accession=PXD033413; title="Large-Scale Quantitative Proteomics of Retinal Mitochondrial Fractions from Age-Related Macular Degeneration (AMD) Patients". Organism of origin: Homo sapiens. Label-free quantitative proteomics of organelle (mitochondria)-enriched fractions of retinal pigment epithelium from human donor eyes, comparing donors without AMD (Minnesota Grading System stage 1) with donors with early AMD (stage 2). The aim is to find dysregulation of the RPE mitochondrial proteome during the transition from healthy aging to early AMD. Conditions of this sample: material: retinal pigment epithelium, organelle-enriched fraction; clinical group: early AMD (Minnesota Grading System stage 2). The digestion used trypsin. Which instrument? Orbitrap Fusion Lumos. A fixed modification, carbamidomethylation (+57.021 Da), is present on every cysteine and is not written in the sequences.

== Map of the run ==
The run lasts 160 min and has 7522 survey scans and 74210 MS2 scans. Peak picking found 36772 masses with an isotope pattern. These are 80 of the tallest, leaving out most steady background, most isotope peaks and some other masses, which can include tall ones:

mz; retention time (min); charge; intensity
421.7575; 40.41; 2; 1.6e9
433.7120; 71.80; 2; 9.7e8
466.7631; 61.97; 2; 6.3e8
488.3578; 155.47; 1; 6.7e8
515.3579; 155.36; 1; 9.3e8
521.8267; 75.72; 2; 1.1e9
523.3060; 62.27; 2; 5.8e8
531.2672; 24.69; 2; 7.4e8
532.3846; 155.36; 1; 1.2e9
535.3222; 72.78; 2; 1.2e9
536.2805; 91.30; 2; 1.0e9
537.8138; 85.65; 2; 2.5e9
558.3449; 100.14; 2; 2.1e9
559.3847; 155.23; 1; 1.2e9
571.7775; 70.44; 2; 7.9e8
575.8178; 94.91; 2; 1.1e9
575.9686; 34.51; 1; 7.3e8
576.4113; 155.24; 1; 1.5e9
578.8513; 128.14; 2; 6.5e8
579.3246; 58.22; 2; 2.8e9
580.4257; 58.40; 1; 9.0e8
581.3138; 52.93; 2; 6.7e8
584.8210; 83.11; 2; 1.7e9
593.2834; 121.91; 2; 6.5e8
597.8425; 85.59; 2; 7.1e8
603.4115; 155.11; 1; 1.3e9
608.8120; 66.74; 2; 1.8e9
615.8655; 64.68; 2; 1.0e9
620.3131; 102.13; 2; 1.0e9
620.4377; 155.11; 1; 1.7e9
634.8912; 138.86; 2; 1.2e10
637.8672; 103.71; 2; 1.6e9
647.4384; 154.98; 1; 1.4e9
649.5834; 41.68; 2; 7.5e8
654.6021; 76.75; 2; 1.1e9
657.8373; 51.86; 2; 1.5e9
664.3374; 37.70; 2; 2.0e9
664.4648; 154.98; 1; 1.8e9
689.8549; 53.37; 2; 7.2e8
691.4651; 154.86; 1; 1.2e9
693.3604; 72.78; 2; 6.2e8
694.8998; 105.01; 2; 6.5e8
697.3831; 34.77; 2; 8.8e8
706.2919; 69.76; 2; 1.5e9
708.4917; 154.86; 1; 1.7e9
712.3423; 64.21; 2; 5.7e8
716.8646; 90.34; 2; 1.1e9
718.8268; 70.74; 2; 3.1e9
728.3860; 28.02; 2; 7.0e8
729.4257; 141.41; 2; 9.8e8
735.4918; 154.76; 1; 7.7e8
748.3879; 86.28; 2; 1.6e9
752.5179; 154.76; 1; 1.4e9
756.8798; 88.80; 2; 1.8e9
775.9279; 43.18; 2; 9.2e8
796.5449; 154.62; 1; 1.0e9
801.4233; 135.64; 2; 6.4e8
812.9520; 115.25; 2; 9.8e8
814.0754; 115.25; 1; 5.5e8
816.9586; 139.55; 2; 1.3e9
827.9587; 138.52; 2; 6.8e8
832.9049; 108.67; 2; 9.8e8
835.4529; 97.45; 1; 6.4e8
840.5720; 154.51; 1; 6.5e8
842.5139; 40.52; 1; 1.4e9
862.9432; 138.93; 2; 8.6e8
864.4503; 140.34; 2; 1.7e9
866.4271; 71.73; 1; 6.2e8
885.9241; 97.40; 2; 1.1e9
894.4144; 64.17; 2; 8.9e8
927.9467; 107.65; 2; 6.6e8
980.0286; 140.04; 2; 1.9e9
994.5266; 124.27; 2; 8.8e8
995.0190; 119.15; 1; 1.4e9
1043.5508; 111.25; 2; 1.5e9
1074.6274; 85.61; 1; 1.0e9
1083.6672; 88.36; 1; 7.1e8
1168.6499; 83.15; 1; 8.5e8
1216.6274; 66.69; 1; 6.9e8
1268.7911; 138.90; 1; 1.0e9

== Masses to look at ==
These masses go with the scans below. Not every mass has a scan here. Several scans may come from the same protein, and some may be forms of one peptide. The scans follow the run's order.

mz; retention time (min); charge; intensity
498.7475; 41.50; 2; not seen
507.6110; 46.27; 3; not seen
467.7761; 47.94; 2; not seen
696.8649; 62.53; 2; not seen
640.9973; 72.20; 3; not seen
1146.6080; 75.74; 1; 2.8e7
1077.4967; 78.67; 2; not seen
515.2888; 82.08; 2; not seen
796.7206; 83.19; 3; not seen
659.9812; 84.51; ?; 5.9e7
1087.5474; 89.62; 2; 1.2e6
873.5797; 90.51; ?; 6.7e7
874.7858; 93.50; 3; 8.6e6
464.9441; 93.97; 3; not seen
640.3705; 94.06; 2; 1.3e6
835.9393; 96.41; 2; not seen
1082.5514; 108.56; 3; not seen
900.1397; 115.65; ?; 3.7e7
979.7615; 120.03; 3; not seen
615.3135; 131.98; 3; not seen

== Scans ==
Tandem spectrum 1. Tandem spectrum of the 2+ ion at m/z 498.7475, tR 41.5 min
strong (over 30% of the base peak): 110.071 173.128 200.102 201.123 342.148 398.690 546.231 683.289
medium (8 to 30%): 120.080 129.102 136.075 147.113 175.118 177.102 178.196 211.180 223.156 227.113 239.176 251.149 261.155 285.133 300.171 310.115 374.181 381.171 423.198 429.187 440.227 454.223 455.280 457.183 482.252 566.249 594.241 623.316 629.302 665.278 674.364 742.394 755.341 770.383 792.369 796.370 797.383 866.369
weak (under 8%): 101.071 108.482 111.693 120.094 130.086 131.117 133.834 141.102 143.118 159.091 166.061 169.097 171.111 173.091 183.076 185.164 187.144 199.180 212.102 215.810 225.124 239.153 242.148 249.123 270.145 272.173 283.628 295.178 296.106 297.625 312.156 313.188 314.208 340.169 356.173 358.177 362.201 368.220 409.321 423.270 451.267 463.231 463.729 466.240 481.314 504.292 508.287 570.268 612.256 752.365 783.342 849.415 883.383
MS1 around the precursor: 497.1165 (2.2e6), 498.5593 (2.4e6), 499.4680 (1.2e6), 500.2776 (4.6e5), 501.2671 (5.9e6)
Peak labels: 110.071 is immonium H | 342.148 is y6(2+) | 173.128 is a2 | 683.289 is y6 | 201.123 is b2 | 546.231 is y5 | 398.690 is y7(2+) | 227.113 is y2 | 796.370 is y7 | 770.383 is b7 | 457.183 is internal HGDF | 623.316 is b6 | 374.181 is y3 | 120.080 is immonium F | 310.115 is internal HGD | 285.133 is internal FH | 251.149 is internal LH | 454.223 is b8(2+) | 223.156 is internal LH-CO | 665.278 is y6-H2O | 423.198 is internal LHGD | 451.267 is b4 | 314.208 is b3 | 423.270 is a4 | 356.173 is y3-H2O | 752.365 is b7-H2O | 508.287 is b5
Peptide call: SLLHGDFHA
Confidence: 0.99

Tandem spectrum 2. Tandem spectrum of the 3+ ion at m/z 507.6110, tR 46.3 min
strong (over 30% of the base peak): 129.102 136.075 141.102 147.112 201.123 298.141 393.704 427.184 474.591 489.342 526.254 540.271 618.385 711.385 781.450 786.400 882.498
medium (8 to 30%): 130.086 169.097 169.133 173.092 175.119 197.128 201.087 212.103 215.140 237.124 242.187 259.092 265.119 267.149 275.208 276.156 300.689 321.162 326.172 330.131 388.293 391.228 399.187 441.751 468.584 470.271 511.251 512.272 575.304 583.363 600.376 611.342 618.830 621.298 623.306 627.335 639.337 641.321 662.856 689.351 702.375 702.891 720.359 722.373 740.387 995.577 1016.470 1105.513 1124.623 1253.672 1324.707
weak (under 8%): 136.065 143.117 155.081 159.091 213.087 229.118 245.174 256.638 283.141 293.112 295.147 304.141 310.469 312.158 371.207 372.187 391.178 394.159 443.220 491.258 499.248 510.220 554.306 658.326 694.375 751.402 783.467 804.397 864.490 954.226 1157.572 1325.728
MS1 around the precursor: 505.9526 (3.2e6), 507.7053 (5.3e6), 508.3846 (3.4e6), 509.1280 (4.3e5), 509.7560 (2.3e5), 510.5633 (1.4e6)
Peak labels: 136.075 is immonium Y | 781.450 is y6 | 882.498 is y7 | 427.184 is internal PAEE | 618.385 is y5 | 129.102 is y1-H2O | 474.591 is y12(3+) | 711.385 is y12(2+) | 489.342 is y4 | 540.271 is internal PAEEI | 526.254 is b5 | 298.141 is internal PAE | 147.112 is y1 | 141.102 is internal PA-CO | 169.097 is internal PA | 275.208 is y2 | 662.856 is y11(2+) | 1124.623 is y9 | 995.577 is y8 | 201.087 is internal AE | 722.373 is b7-H2O | 639.337 is b6 | 330.131 is internal AEE | 169.133 is a2 | 388.293 is y3 | 641.321 is internal PAEEIT | 197.128 is b2 | 1253.672 is y10 | 702.375 is y12-H2O(2+) | 600.376 is y5-H2O | 173.092 is internal AE-CO | 130.086 is y1-NH3 | 1324.707 is y11 | 441.751 is y7(2+) | 237.124 is internal TY-CO | 391.228 is y6(2+) | 265.119 is internal TY | 242.187 is internal LK | 259.092 is internal EE | 300.689 is y5-H2O(2+) | 611.342 is a6 | 215.140 is internal IT | 618.830 is y10-NH3(2+) | 740.387 is b7 | 627.335 is y10(2+) | 293.112 is internal YE | 554.306 is y9-NH3(2+) | 864.490 is y7-H2O | 245.174 is y4(2+)
Peptide call: VPAEEITYETLKK
Confidence: 0.99

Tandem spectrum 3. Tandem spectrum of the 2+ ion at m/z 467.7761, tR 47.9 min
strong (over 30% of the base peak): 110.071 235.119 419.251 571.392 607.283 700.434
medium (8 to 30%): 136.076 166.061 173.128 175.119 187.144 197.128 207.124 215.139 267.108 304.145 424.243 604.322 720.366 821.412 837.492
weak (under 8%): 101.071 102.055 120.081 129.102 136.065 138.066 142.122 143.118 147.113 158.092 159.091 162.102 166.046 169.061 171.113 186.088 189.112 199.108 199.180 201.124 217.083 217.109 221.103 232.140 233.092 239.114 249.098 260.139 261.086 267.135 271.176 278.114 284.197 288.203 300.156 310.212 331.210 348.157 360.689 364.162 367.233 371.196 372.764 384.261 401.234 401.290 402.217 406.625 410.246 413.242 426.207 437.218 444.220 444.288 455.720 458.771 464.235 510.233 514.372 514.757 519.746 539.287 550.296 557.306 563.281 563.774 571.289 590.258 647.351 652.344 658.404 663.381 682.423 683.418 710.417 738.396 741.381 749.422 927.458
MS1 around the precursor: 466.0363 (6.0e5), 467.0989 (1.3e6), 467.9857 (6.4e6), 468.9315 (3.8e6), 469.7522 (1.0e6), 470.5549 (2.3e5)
Peak labels: 700.434 is y6 | 419.251 is y7(2+) | 235.119 is b2 | 571.392 is y5 | 110.071 is immonium H | 175.119 is y1 | 837.492 is y7 | 207.124 is a2 | 267.108 is internal HE | 682.423 is y6-H2O | 239.114 is internal HE-CO | 458.771 is precursor-H2O(2+) | 364.162 is b3 | 158.092 is y1-NH3 | 249.098 is internal HE-H2O | 271.176 is y2-NH3 | 300.156 is internal EGL | 384.261 is y3-NH3 | 647.351 is b6 | 288.203 is y2 | 514.372 is y4 | 401.290 is y3 | 284.197 is internal GLL | 217.109 is b2-H2O | 413.242 is internal EGLL | 171.113 is internal GL | 410.246 is y7-H2O(2+) | 143.118 is internal GL-CO | 102.055 is immonium E
Peptide call: PHEGLLLR
Confidence: 0.99

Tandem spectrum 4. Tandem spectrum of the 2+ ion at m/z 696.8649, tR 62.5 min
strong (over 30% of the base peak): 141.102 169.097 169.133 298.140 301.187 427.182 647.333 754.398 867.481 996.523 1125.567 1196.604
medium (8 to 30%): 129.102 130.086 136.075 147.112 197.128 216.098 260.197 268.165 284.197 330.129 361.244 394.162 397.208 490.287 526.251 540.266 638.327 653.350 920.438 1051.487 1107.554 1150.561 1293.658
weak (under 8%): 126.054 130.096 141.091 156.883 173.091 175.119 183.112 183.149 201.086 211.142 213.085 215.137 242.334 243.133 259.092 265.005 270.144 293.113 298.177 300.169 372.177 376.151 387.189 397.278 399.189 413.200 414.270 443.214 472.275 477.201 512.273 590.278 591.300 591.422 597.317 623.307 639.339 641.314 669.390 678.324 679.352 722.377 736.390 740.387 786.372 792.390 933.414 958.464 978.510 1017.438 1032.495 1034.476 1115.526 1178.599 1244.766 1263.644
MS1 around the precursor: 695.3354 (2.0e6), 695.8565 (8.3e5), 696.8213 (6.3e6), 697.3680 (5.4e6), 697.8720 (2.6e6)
Relative to scan 2, this peptide measures about 128.10 Da lighter. Shared peaks include that scan's b2, b5, b6, b7 and y1. Shifted by that mass: that scan's y3 to 260.197 (y2 here), y4 to 361.244 (y3 here), y5 to 490.287 (y4 here), y6 to 653.350 (y5 here), y7 to 754.398 (y6 here).
Peak labels: 1196.604 is y10 | 647.333 is y11(2+) | 1125.567 is y9 | 754.398 is y6 | 996.523 is y8 | 169.097 is internal PA | 867.481 is y7 | 427.182 is internal PAEE | 141.102 is internal PA-CO | 298.140 is internal PAE | 169.133 is a2 | 197.128 is b2 | 361.244 is y3 | 147.112 is y1 | 129.102 is y1-H2O | 1293.658 is y11 | 653.350 is y5 | 540.266 is internal PAEEI | 490.287 is y4 | 260.197 is y2 | 526.251 is b5 | 130.086 is y1-NH3 | 638.327 is y11-H2O(2+) | 268.165 is b3 | 1107.554 is y9-H2O | 330.129 is internal AEE | 136.075 is immonium Y | 397.208 is b4 | 394.162 is internal TYE | 201.086 is internal AE | 641.314 is internal PAEEIT | 259.092 is internal EE | 639.339 is b6 | 1115.526 is b10-H2O | 376.151 is internal TYE-H2O | 740.387 is b7 | 978.510 is y8-H2O | 1178.599 is y10-H2O | 173.091 is internal AE-CO | 472.275 is y4-H2O | 722.377 is b7-H2O | 372.177 is internal EEI | 443.214 is internal AEEI | 1032.495 is b9 | 293.113 is internal YE | 736.390 is y6-H2O | 215.137 is internal IT | 243.133 is internal EI
Peptide call: VPAEEITYETLK
Confidence: 0.99

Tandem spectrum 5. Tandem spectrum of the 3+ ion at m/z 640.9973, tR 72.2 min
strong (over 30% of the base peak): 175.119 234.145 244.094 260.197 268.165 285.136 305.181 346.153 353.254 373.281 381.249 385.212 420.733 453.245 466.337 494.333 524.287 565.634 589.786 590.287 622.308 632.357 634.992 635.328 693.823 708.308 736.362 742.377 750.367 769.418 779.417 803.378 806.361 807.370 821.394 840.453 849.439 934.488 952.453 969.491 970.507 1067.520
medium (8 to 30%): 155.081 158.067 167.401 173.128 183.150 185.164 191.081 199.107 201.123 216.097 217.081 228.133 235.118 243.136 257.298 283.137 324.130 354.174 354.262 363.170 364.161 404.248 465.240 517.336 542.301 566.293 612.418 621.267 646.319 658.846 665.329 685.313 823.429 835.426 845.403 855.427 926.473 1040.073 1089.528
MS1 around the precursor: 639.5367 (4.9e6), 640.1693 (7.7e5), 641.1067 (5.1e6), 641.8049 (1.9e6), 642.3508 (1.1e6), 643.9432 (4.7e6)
Peak labels: 693.823 is b12-H2O(2+) | 565.634 is y15(3+) | 234.145 is y2 | 635.328 is precursor-NH3(3+) | 632.357 is y6 | 769.418 is y7 | 634.992 is precursor-H2O(3+) | 385.212 is y7(2+) | 969.491 is y9 | 305.181 is y3 | 346.153 is b3-H2O | 750.367 is b13-H2O(2+) | 934.488 is b8-H2O | 708.308 is b6-H2O | 840.453 is y8 | 821.394 is b7-H2O | 420.733 is y8(2+) | 779.417 is y14(2+) | 199.107 is a2 | 517.336 is y5 | 404.248 is y4 | 823.429 is y8-NH3 | 324.130 is internal AHD | 835.426 is b15-H2O(2+) | 364.161 is b3
Peptide call: EPHFQSLLEAHDIVASK
Confidence: 0.99

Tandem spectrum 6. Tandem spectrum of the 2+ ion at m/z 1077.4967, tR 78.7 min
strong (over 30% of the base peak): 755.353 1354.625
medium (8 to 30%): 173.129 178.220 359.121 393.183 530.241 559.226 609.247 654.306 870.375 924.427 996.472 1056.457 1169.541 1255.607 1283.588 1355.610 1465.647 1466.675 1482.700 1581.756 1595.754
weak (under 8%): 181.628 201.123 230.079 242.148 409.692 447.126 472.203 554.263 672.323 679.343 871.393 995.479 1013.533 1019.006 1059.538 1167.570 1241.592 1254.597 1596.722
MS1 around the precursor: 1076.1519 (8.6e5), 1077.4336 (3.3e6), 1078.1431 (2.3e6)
Peak labels: 755.353 is y6 | 1354.625 is y11 | 1056.457 is y8 | 173.129 is a2 | 530.241 is y4 | 359.121 is internal NDE | 1283.588 is y10 | 870.375 is y7 | 654.306 is b6-H2O | 1482.700 is y12 | 609.247 is internal PQHMD | 393.183 is y3 | 1169.541 is y9 | 1465.647 is y12-NH3 | 1595.754 is y13 | 201.123 is b2 | 672.323 is b6 | 472.203 is internal NDEL | 230.079 is internal ND
Peptide call: TVNDELQANIWDPQHMDK
Confidence: 0.99

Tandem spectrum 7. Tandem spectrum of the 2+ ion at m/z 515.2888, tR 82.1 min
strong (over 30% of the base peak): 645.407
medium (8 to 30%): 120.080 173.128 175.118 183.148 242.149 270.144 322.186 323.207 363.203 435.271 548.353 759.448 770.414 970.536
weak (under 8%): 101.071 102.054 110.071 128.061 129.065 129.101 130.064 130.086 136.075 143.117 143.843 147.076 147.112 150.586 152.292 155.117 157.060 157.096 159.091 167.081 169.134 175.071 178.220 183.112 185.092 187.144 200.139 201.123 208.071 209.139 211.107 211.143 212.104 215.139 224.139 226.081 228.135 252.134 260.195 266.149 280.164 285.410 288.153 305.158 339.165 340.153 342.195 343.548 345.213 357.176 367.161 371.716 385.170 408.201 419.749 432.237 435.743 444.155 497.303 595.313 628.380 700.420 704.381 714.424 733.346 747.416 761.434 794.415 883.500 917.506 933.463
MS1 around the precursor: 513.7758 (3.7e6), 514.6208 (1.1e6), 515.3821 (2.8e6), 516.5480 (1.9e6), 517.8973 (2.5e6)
Peak labels: 645.407 is y5 | 435.271 is y3 | 270.144 is b3-H2O | 323.207 is y5(2+) | 363.203 is y6-NH3(2+) | 322.186 is y2 | 175.118 is y1 | 120.080 is immonium F | 183.148 is internal PI-CO | 548.353 is y4 | 173.128 is internal SL-CO | 157.060 is b2-H2O | 357.176 is a4 | 385.170 is b4 | 183.112 is internal LN[Ammonia-loss]-CO | 211.143 is internal PI | 419.749 is y7-NH3(2+) | 628.380 is y5-NH3 | 201.123 is internal SL | 288.153 is b3 | 305.158 is y2-NH3 | 595.313 is b6 | 147.076 is a2 | 175.071 is b2 | 211.107 is internal LN[Ammonia-loss] | 367.161 is b4-H2O | 371.716 is y6(2+)
Peptide call: SSLN[Ammonia-loss]PILFR
Confidence: 0.75

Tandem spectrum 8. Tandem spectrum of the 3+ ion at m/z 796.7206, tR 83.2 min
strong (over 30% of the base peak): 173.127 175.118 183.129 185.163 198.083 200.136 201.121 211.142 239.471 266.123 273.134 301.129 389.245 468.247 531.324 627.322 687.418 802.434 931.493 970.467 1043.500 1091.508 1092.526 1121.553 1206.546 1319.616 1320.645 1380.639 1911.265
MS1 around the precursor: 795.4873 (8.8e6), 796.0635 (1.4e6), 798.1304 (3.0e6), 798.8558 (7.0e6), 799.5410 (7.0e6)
Peak labels: 970.467 is b9 | 1206.546 is y11 | 1091.508 is y10 | 802.434 is y8 | 1319.616 is y12 | 687.418 is y7 | 931.493 is y9 | 389.245 is y3 | 531.324 is y5 | 201.121 is internal SL | 173.127 is internal SL-CO | 211.142 is b2
Peptide call: IPSLNVDCAVLDCEDGVAANKK
Confidence: 0.90

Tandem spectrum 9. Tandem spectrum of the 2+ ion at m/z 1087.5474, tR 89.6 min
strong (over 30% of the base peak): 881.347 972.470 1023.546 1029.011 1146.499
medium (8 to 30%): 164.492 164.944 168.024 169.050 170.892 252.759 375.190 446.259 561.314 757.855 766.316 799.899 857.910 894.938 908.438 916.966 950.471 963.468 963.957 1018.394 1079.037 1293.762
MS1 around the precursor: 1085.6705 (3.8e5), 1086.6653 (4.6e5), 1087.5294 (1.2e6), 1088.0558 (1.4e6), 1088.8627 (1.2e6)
Peak labels: 881.347 is b7 | 1146.499 is b9 | 972.470 is b17(2+) | 1029.011 is b18(2+) | 766.316 is b6 | 963.957 is b17-NH3(2+) | 1079.037 is precursor-NH3(2+) | 963.468 is b17-H2O(2+) | 1293.762 is y12 | 908.438 is b16(2+) | 857.910 is b15(2+) | 1018.394 is b8 | 757.855 is b13(2+)
Peptide call: TMDRFDDHKGPTISLTQIV
Confidence: 0.99

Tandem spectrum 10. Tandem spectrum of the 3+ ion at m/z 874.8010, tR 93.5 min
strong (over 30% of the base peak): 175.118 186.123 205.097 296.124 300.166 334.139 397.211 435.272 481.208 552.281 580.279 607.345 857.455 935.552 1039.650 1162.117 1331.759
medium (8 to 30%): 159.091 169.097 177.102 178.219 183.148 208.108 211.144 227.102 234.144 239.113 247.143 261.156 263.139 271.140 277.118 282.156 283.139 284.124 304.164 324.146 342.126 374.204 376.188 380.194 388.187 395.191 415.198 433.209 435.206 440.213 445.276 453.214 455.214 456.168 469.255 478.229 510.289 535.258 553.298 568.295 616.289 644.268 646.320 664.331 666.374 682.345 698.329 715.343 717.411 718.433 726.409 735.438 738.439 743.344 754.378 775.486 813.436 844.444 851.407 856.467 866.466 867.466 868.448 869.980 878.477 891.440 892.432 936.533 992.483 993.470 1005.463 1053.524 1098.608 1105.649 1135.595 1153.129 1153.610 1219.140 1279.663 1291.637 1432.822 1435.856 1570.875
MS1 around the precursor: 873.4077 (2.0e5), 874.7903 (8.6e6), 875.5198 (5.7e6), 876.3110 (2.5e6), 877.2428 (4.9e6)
Peak labels: 186.123 is b2 | 607.345 is y5 | 1331.759 is y12 | 300.166 is b3 | 397.211 is b4 | 1162.117 is y20(2+) | 935.552 is y8 | 735.438 is y6 | 283.139 is b3-NH3 | 754.378 is b7 | 455.214 is internal PEDL | 1105.649 is y10 | 1432.822 is y13 | 1153.610 is y20-NH3(2+) | 234.144 is y2 | 666.374 is y12(2+) | 1219.140 is y21(2+) | 342.126 is internal PED | 1053.524 is b9 | 867.466 is b8 | 380.194 is b4-NH3 | 878.477 is y15(2+) | 374.204 is internal PLY | 159.091 is immonium W | 568.295 is internal PEDLI | 282.156 is b3-H2O | 510.289 is y4 | 169.097 is b2-NH3 | 1291.637 is b11 | 646.320 is b11(2+) | 1153.129 is y20-H2O(2+) | 284.124 is internal PEG | 456.168 is internal NPED
Peptide call: GKNPEDLIWHTPEGISIKPLYSK
Confidence: 0.99

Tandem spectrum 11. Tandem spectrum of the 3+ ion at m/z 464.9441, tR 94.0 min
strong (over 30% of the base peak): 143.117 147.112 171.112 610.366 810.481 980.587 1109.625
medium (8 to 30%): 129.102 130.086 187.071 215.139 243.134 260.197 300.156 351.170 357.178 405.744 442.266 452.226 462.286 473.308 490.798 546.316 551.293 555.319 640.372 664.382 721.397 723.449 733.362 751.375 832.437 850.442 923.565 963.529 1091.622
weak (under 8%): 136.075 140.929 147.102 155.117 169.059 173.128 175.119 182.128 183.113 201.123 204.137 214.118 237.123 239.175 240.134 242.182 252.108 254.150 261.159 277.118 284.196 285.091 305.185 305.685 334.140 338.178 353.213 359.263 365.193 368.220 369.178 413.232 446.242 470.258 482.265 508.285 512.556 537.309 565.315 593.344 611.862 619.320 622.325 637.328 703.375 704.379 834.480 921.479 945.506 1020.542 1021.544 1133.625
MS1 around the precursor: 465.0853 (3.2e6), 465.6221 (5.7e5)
Peak labels: 143.117 is a2 | 810.481 is y7 | 980.587 is y9 | 171.112 is b2 | 610.366 is y5 | 147.112 is y1 | 1109.625 is y10 | 555.319 is y10(2+) | 490.798 is y9(2+) | 546.316 is y10-H2O(2+) | 473.308 is y4 | 129.102 is y1-H2O | 723.449 is y6 | 130.086 is y1-NH3 | 260.197 is y2 | 215.139 is internal IE-CO | 300.156 is internal GIE | 640.372 is y12(2+) | 442.266 is a5 | 923.565 is y8 | 405.744 is y7(2+) | 357.178 is internal GIEG | 187.071 is internal EG | 243.134 is internal IE | 1091.622 is y10-H2O | 452.226 is internal SLHN | 462.286 is y8(2+) | 611.862 is y11(2+) | 305.685 is y5(2+) | 1133.625 is b11 | 284.196 is b3 | 470.258 is b5 | 169.059 is internal EG-H2O | 593.344 is y5-NH3 | 252.108 is internal HN | 173.128 is internal LS-CO | 365.193 is internal LHN | 183.113 is internal LS-H2O | 359.263 is y3 | 214.118 is internal NV | 201.123 is internal LS
Peptide call: LGIEGLSLHNVLK
Confidence: 0.99

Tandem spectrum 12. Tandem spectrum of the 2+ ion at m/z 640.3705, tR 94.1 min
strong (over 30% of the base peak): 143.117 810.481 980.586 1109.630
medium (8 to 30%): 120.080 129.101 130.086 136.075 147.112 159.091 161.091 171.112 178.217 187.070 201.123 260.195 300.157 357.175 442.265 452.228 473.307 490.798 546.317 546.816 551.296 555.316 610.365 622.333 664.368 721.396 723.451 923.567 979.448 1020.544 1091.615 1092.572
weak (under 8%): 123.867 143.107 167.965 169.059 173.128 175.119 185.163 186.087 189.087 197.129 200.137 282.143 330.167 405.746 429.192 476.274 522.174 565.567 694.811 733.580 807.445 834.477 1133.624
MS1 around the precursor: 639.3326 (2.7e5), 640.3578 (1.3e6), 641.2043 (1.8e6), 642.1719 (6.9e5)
Relative to scan 11, the neutral mass is about 113.08 Da lighter. Recurring here: scan 11's y6, y7, y7(2+), y8, y9, y9(2+), y10 and y10(2+). Moved by the same mass: scan 11's b3 to 171.112 (b2 here), b5 to 357.175 (b4 here), b11 to 1020.544 (b10 here).
Peak labels: 143.117 is a2 | 810.481 is y7 | 980.586 is y9 | 1109.630 is y10 | 610.365 is y5 | 171.112 is b2 | 147.112 is y1 | 129.101 is y1-H2O | 473.307 is y4 | 357.175 is b4 | 490.798 is y9(2+) | 130.086 is y1-NH3 | 1020.544 is b10 | 555.316 is y10(2+) | 300.157 is b3 | 723.451 is y6 | 546.816 is y10-H2O(2+) 13C | 260.195 is y2 | 1091.615 is y10-H2O | 546.317 is y10-H2O(2+) | 201.123 is internal LS | 923.567 is y8 | 187.070 is internal EG | 405.746 is y7(2+) | 282.143 is b3-H2O | 1133.624 is b11 | 169.059 is internal EG-H2O | 173.128 is internal LS-CO
Peptide call: GIEGLSLHNVLK
Confidence: 0.99

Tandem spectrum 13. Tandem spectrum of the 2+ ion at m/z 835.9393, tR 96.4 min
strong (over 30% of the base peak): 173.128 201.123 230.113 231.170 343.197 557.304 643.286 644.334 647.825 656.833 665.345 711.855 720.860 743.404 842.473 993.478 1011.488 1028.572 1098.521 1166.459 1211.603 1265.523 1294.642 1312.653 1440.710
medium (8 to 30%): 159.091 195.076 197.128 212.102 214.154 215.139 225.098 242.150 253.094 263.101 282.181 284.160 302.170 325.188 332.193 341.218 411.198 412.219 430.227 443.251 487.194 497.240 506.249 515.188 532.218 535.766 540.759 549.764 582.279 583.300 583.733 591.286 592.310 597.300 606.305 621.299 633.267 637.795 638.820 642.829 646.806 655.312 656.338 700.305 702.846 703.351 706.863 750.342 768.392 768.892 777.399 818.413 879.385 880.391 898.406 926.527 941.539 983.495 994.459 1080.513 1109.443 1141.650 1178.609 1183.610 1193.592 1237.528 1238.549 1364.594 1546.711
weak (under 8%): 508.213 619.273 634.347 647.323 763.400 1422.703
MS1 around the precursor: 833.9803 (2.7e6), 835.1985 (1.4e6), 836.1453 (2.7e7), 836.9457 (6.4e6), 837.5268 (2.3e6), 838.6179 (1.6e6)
Compared with scan 9, the neutral mass is about 503.22 Da lighter. Shifted by that mass, divided by the ion's charge: scan 9's b6 to 263.101 (b2 here), b8 to 515.188 (b4 here), b9 to 643.286 (b5 here), b13(2+) to 506.249 (b9(2+) here), b15(2+) to 606.305 (b11(2+) here).
Peak labels: 720.860 is b13(2+) | 1011.488 is b9 | 647.825 is b12-H2O(2+) | 711.855 is b13-H2O(2+) | 643.286 is b5 | 1211.603 is b11 | 1440.710 is b13 | 231.170 is y2 | 1098.521 is b10 | 1294.642 is b12-H2O | 993.478 is b9-H2O | 1312.653 is b12 | 656.833 is b12(2+) | 343.197 is internal LTQ | 1080.513 is b10-H2O | 487.194 is a4 | 341.218 is y3-H2O | 606.305 is b11(2+) | 777.399 is b14(2+) | 549.764 is b10(2+) | 515.188 is b4 | 1193.592 is b11-H2O | 700.305 is b6 | 898.406 is b8 | 540.759 is b10-H2O(2+) | 880.391 is b8-H2O | 284.160 is internal TIS-H2O | 597.300 is b11-H2O(2+) | 994.459 is b9-NH3 | 430.227 is internal SLTQ | 1183.610 is a11 | 506.249 is b9(2+) | 768.892 is b14-NH3(2+) | 263.101 is b2 | 302.170 is internal TIS | 497.240 is b9-H2O(2+) | 325.188 is internal LTQ-H2O | 983.495 is a9 | 768.392 is b14-H2O(2+) | 443.251 is y4-NH3 | 1422.703 is b13-H2O
Peptide call: FDDHKGPTISLTQIV
Confidence: 0.99

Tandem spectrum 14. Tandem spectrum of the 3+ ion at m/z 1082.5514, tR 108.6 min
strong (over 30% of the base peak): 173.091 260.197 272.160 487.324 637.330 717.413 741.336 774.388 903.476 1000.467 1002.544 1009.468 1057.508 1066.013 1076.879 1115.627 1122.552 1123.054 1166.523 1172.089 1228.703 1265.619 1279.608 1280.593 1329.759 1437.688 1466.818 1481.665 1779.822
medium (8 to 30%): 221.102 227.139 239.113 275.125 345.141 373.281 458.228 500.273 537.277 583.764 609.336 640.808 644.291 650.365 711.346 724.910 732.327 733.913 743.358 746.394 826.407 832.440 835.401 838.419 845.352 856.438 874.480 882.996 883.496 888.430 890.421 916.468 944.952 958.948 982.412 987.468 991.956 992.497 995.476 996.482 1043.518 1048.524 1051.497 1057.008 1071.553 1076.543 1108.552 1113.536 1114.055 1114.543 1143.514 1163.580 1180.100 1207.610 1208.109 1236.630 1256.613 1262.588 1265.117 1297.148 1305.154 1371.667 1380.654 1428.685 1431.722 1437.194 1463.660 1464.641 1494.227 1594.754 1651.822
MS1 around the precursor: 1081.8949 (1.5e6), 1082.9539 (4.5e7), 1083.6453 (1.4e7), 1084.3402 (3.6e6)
Peak labels: 1002.544 is y9 | 1115.627 is y10 | 1329.759 is y12 | 1123.054 is b20(2+) 13C | 1481.665 is b13 | 903.476 is y8 | 1228.703 is y11 | 260.197 is y2 | 717.413 is y6 | 1076.879 is precursor-NH3(3+) | 1122.552 is b20(2+) | 1166.523 is b10 | 1779.822 is b16 | 272.160 is b3 | 741.336 is b13(2+) | 1437.688 is b26(2+) 13C | 774.388 is b7 | 1172.089 is b21(2+) | 1265.619 is b23(2+) 13C | 1066.013 is b19(2+) | 637.330 is b6 | 487.324 is y4 | 1057.508 is b19-NH3(2+) | 1009.468 is b18(2+) | 1279.608 is b11 | 1466.818 is y13 | 1000.467 is b18-H2O(2+) | 173.091 is b2 | 888.430 is b8 | 958.948 is b17(2+) | 832.440 is y7 | 1208.109 is b22(2+) 13C | 883.496 is y16(2+) 13C | 1057.008 is b19-H2O(2+) | 1051.497 is b9 | 1594.754 is b14 | 733.913 is y13(2+) | 1076.543 is precursor-H2O(3+) | 1437.194 is b26(2+) | 583.764 is b10(2+) | 373.281 is y3 | 746.394 is a7 | 609.336 is a6 | 1265.117 is b23(2+) | 1163.580 is b21-NH3(2+) | 1428.685 is b26-NH3(2+) | 890.421 is b16(2+) | 882.996 is y16(2+) | 724.910 is y13-H2O(2+) | 1207.610 is b22(2+) | 239.113 is internal HT | 1236.630 is y22(2+) | 275.125 is internal HH | 1305.154 is y23(2+) | 500.273 is b5 | 1463.660 is b13-H2O | 221.102 is internal HT-H2O | 1256.613 is b23-NH3(2+) | 732.327 is b13-H2O(2+) | 345.141 is internal TEN | 874.480 is y16-NH3(2+) | 1262.588 is b11-NH3 | 1464.641 is b13-NH3
Peptide call: TAVIDHHNYDISDLGQHTLIVADTENLLK
Confidence: 0.99

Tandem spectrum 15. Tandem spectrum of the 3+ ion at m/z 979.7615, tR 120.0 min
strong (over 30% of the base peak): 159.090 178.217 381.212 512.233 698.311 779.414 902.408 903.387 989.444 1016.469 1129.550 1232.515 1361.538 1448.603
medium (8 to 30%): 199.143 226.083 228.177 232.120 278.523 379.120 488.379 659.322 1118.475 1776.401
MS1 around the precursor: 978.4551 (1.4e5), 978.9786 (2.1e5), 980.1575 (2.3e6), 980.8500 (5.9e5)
Peak labels: -
Peptide call: unassigned

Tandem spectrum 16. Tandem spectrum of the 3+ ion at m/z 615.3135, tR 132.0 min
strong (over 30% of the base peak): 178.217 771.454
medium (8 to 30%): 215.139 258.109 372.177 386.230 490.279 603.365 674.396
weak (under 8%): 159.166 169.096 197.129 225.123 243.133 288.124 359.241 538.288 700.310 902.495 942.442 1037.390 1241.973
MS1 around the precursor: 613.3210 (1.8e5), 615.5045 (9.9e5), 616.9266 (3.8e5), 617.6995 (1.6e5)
Peak labels: 771.454 is y7 | 386.230 is y7(2+) | 603.365 is y5 | 215.139 is a2 | 674.396 is y6 | 490.279 is y4 | 258.109 is internal EQ | 372.177 is b3 | 942.442 is b8 | 359.241 is y3 | 538.288 is b5-H2O | 902.495 is y8 | 169.096 is internal PA | 243.133 is b2 | 225.123 is b2-H2O
Peptide call: EIEIAEQEMPALMALR
Confidence: 0.99

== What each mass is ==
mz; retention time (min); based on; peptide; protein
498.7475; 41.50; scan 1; SLLHGDFHA; SLC3A2
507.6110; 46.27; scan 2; VPAEEITYETLKK; EFR3B
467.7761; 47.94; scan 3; PHEGLLLR; SLC3A2
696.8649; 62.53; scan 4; VPAEEITYETLK; EFR3B
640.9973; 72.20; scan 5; EPHFQSLLEAHDIVASK; PALS2
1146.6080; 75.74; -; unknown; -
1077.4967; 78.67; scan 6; TVNDELQANIWDPQHMDK; EFR3B
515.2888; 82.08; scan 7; SSLN[Ammonia-loss]PILFR (uncertain); DDOST, if the peptide is right
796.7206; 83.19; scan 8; IPSLNVDCAVLDCEDGVAANKK; CLYBL
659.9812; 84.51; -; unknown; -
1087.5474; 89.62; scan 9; TMDRFDDHKGPTISLTQIV; ATP6AP1
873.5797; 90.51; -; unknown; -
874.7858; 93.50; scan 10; GKNPEDLIWHTPEGISIKPLYSK; MMUT
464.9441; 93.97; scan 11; LGIEGLSLHNVLK; UGGT1
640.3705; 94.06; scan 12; GIEGLSLHNVLK; UGGT1
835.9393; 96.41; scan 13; FDDHKGPTISLTQIV; ATP6AP1
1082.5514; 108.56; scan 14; TAVIDHHNYDISDLGQHTLIVADTENLLK; DDOST
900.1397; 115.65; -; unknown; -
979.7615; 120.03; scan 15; unknown; -
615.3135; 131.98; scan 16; EIEIAEQEMPALMALR; AHCYL2

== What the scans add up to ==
- Scans 1 and 3: 2 peptides of Amino acid transporter heavy chain SLC3A2 (SLC3A2, P08195). These scans cover residues 535-543 and 618-625 of its 630 residues.
- Scans 2, 4 and 6: 3 peptides of Protein EFR3 homolog B (EFR3B, Q9Y2G0). These scans cover residues 178-195 and 716-728 of its 817 residues.
- Scans 9 and 13: 2 peptides of V-type proton ATPase subunit S1 (ATP6AP1, Q15904). These scans cover residues 452-470 of its 470 residues.
- Scans 11 and 12: 2 peptides of UDP-glucose:glycoprotein glucosyltransferase 1 (UGGT1, Q9NYU2). These scans cover residues 427-439 of its 1555 residues.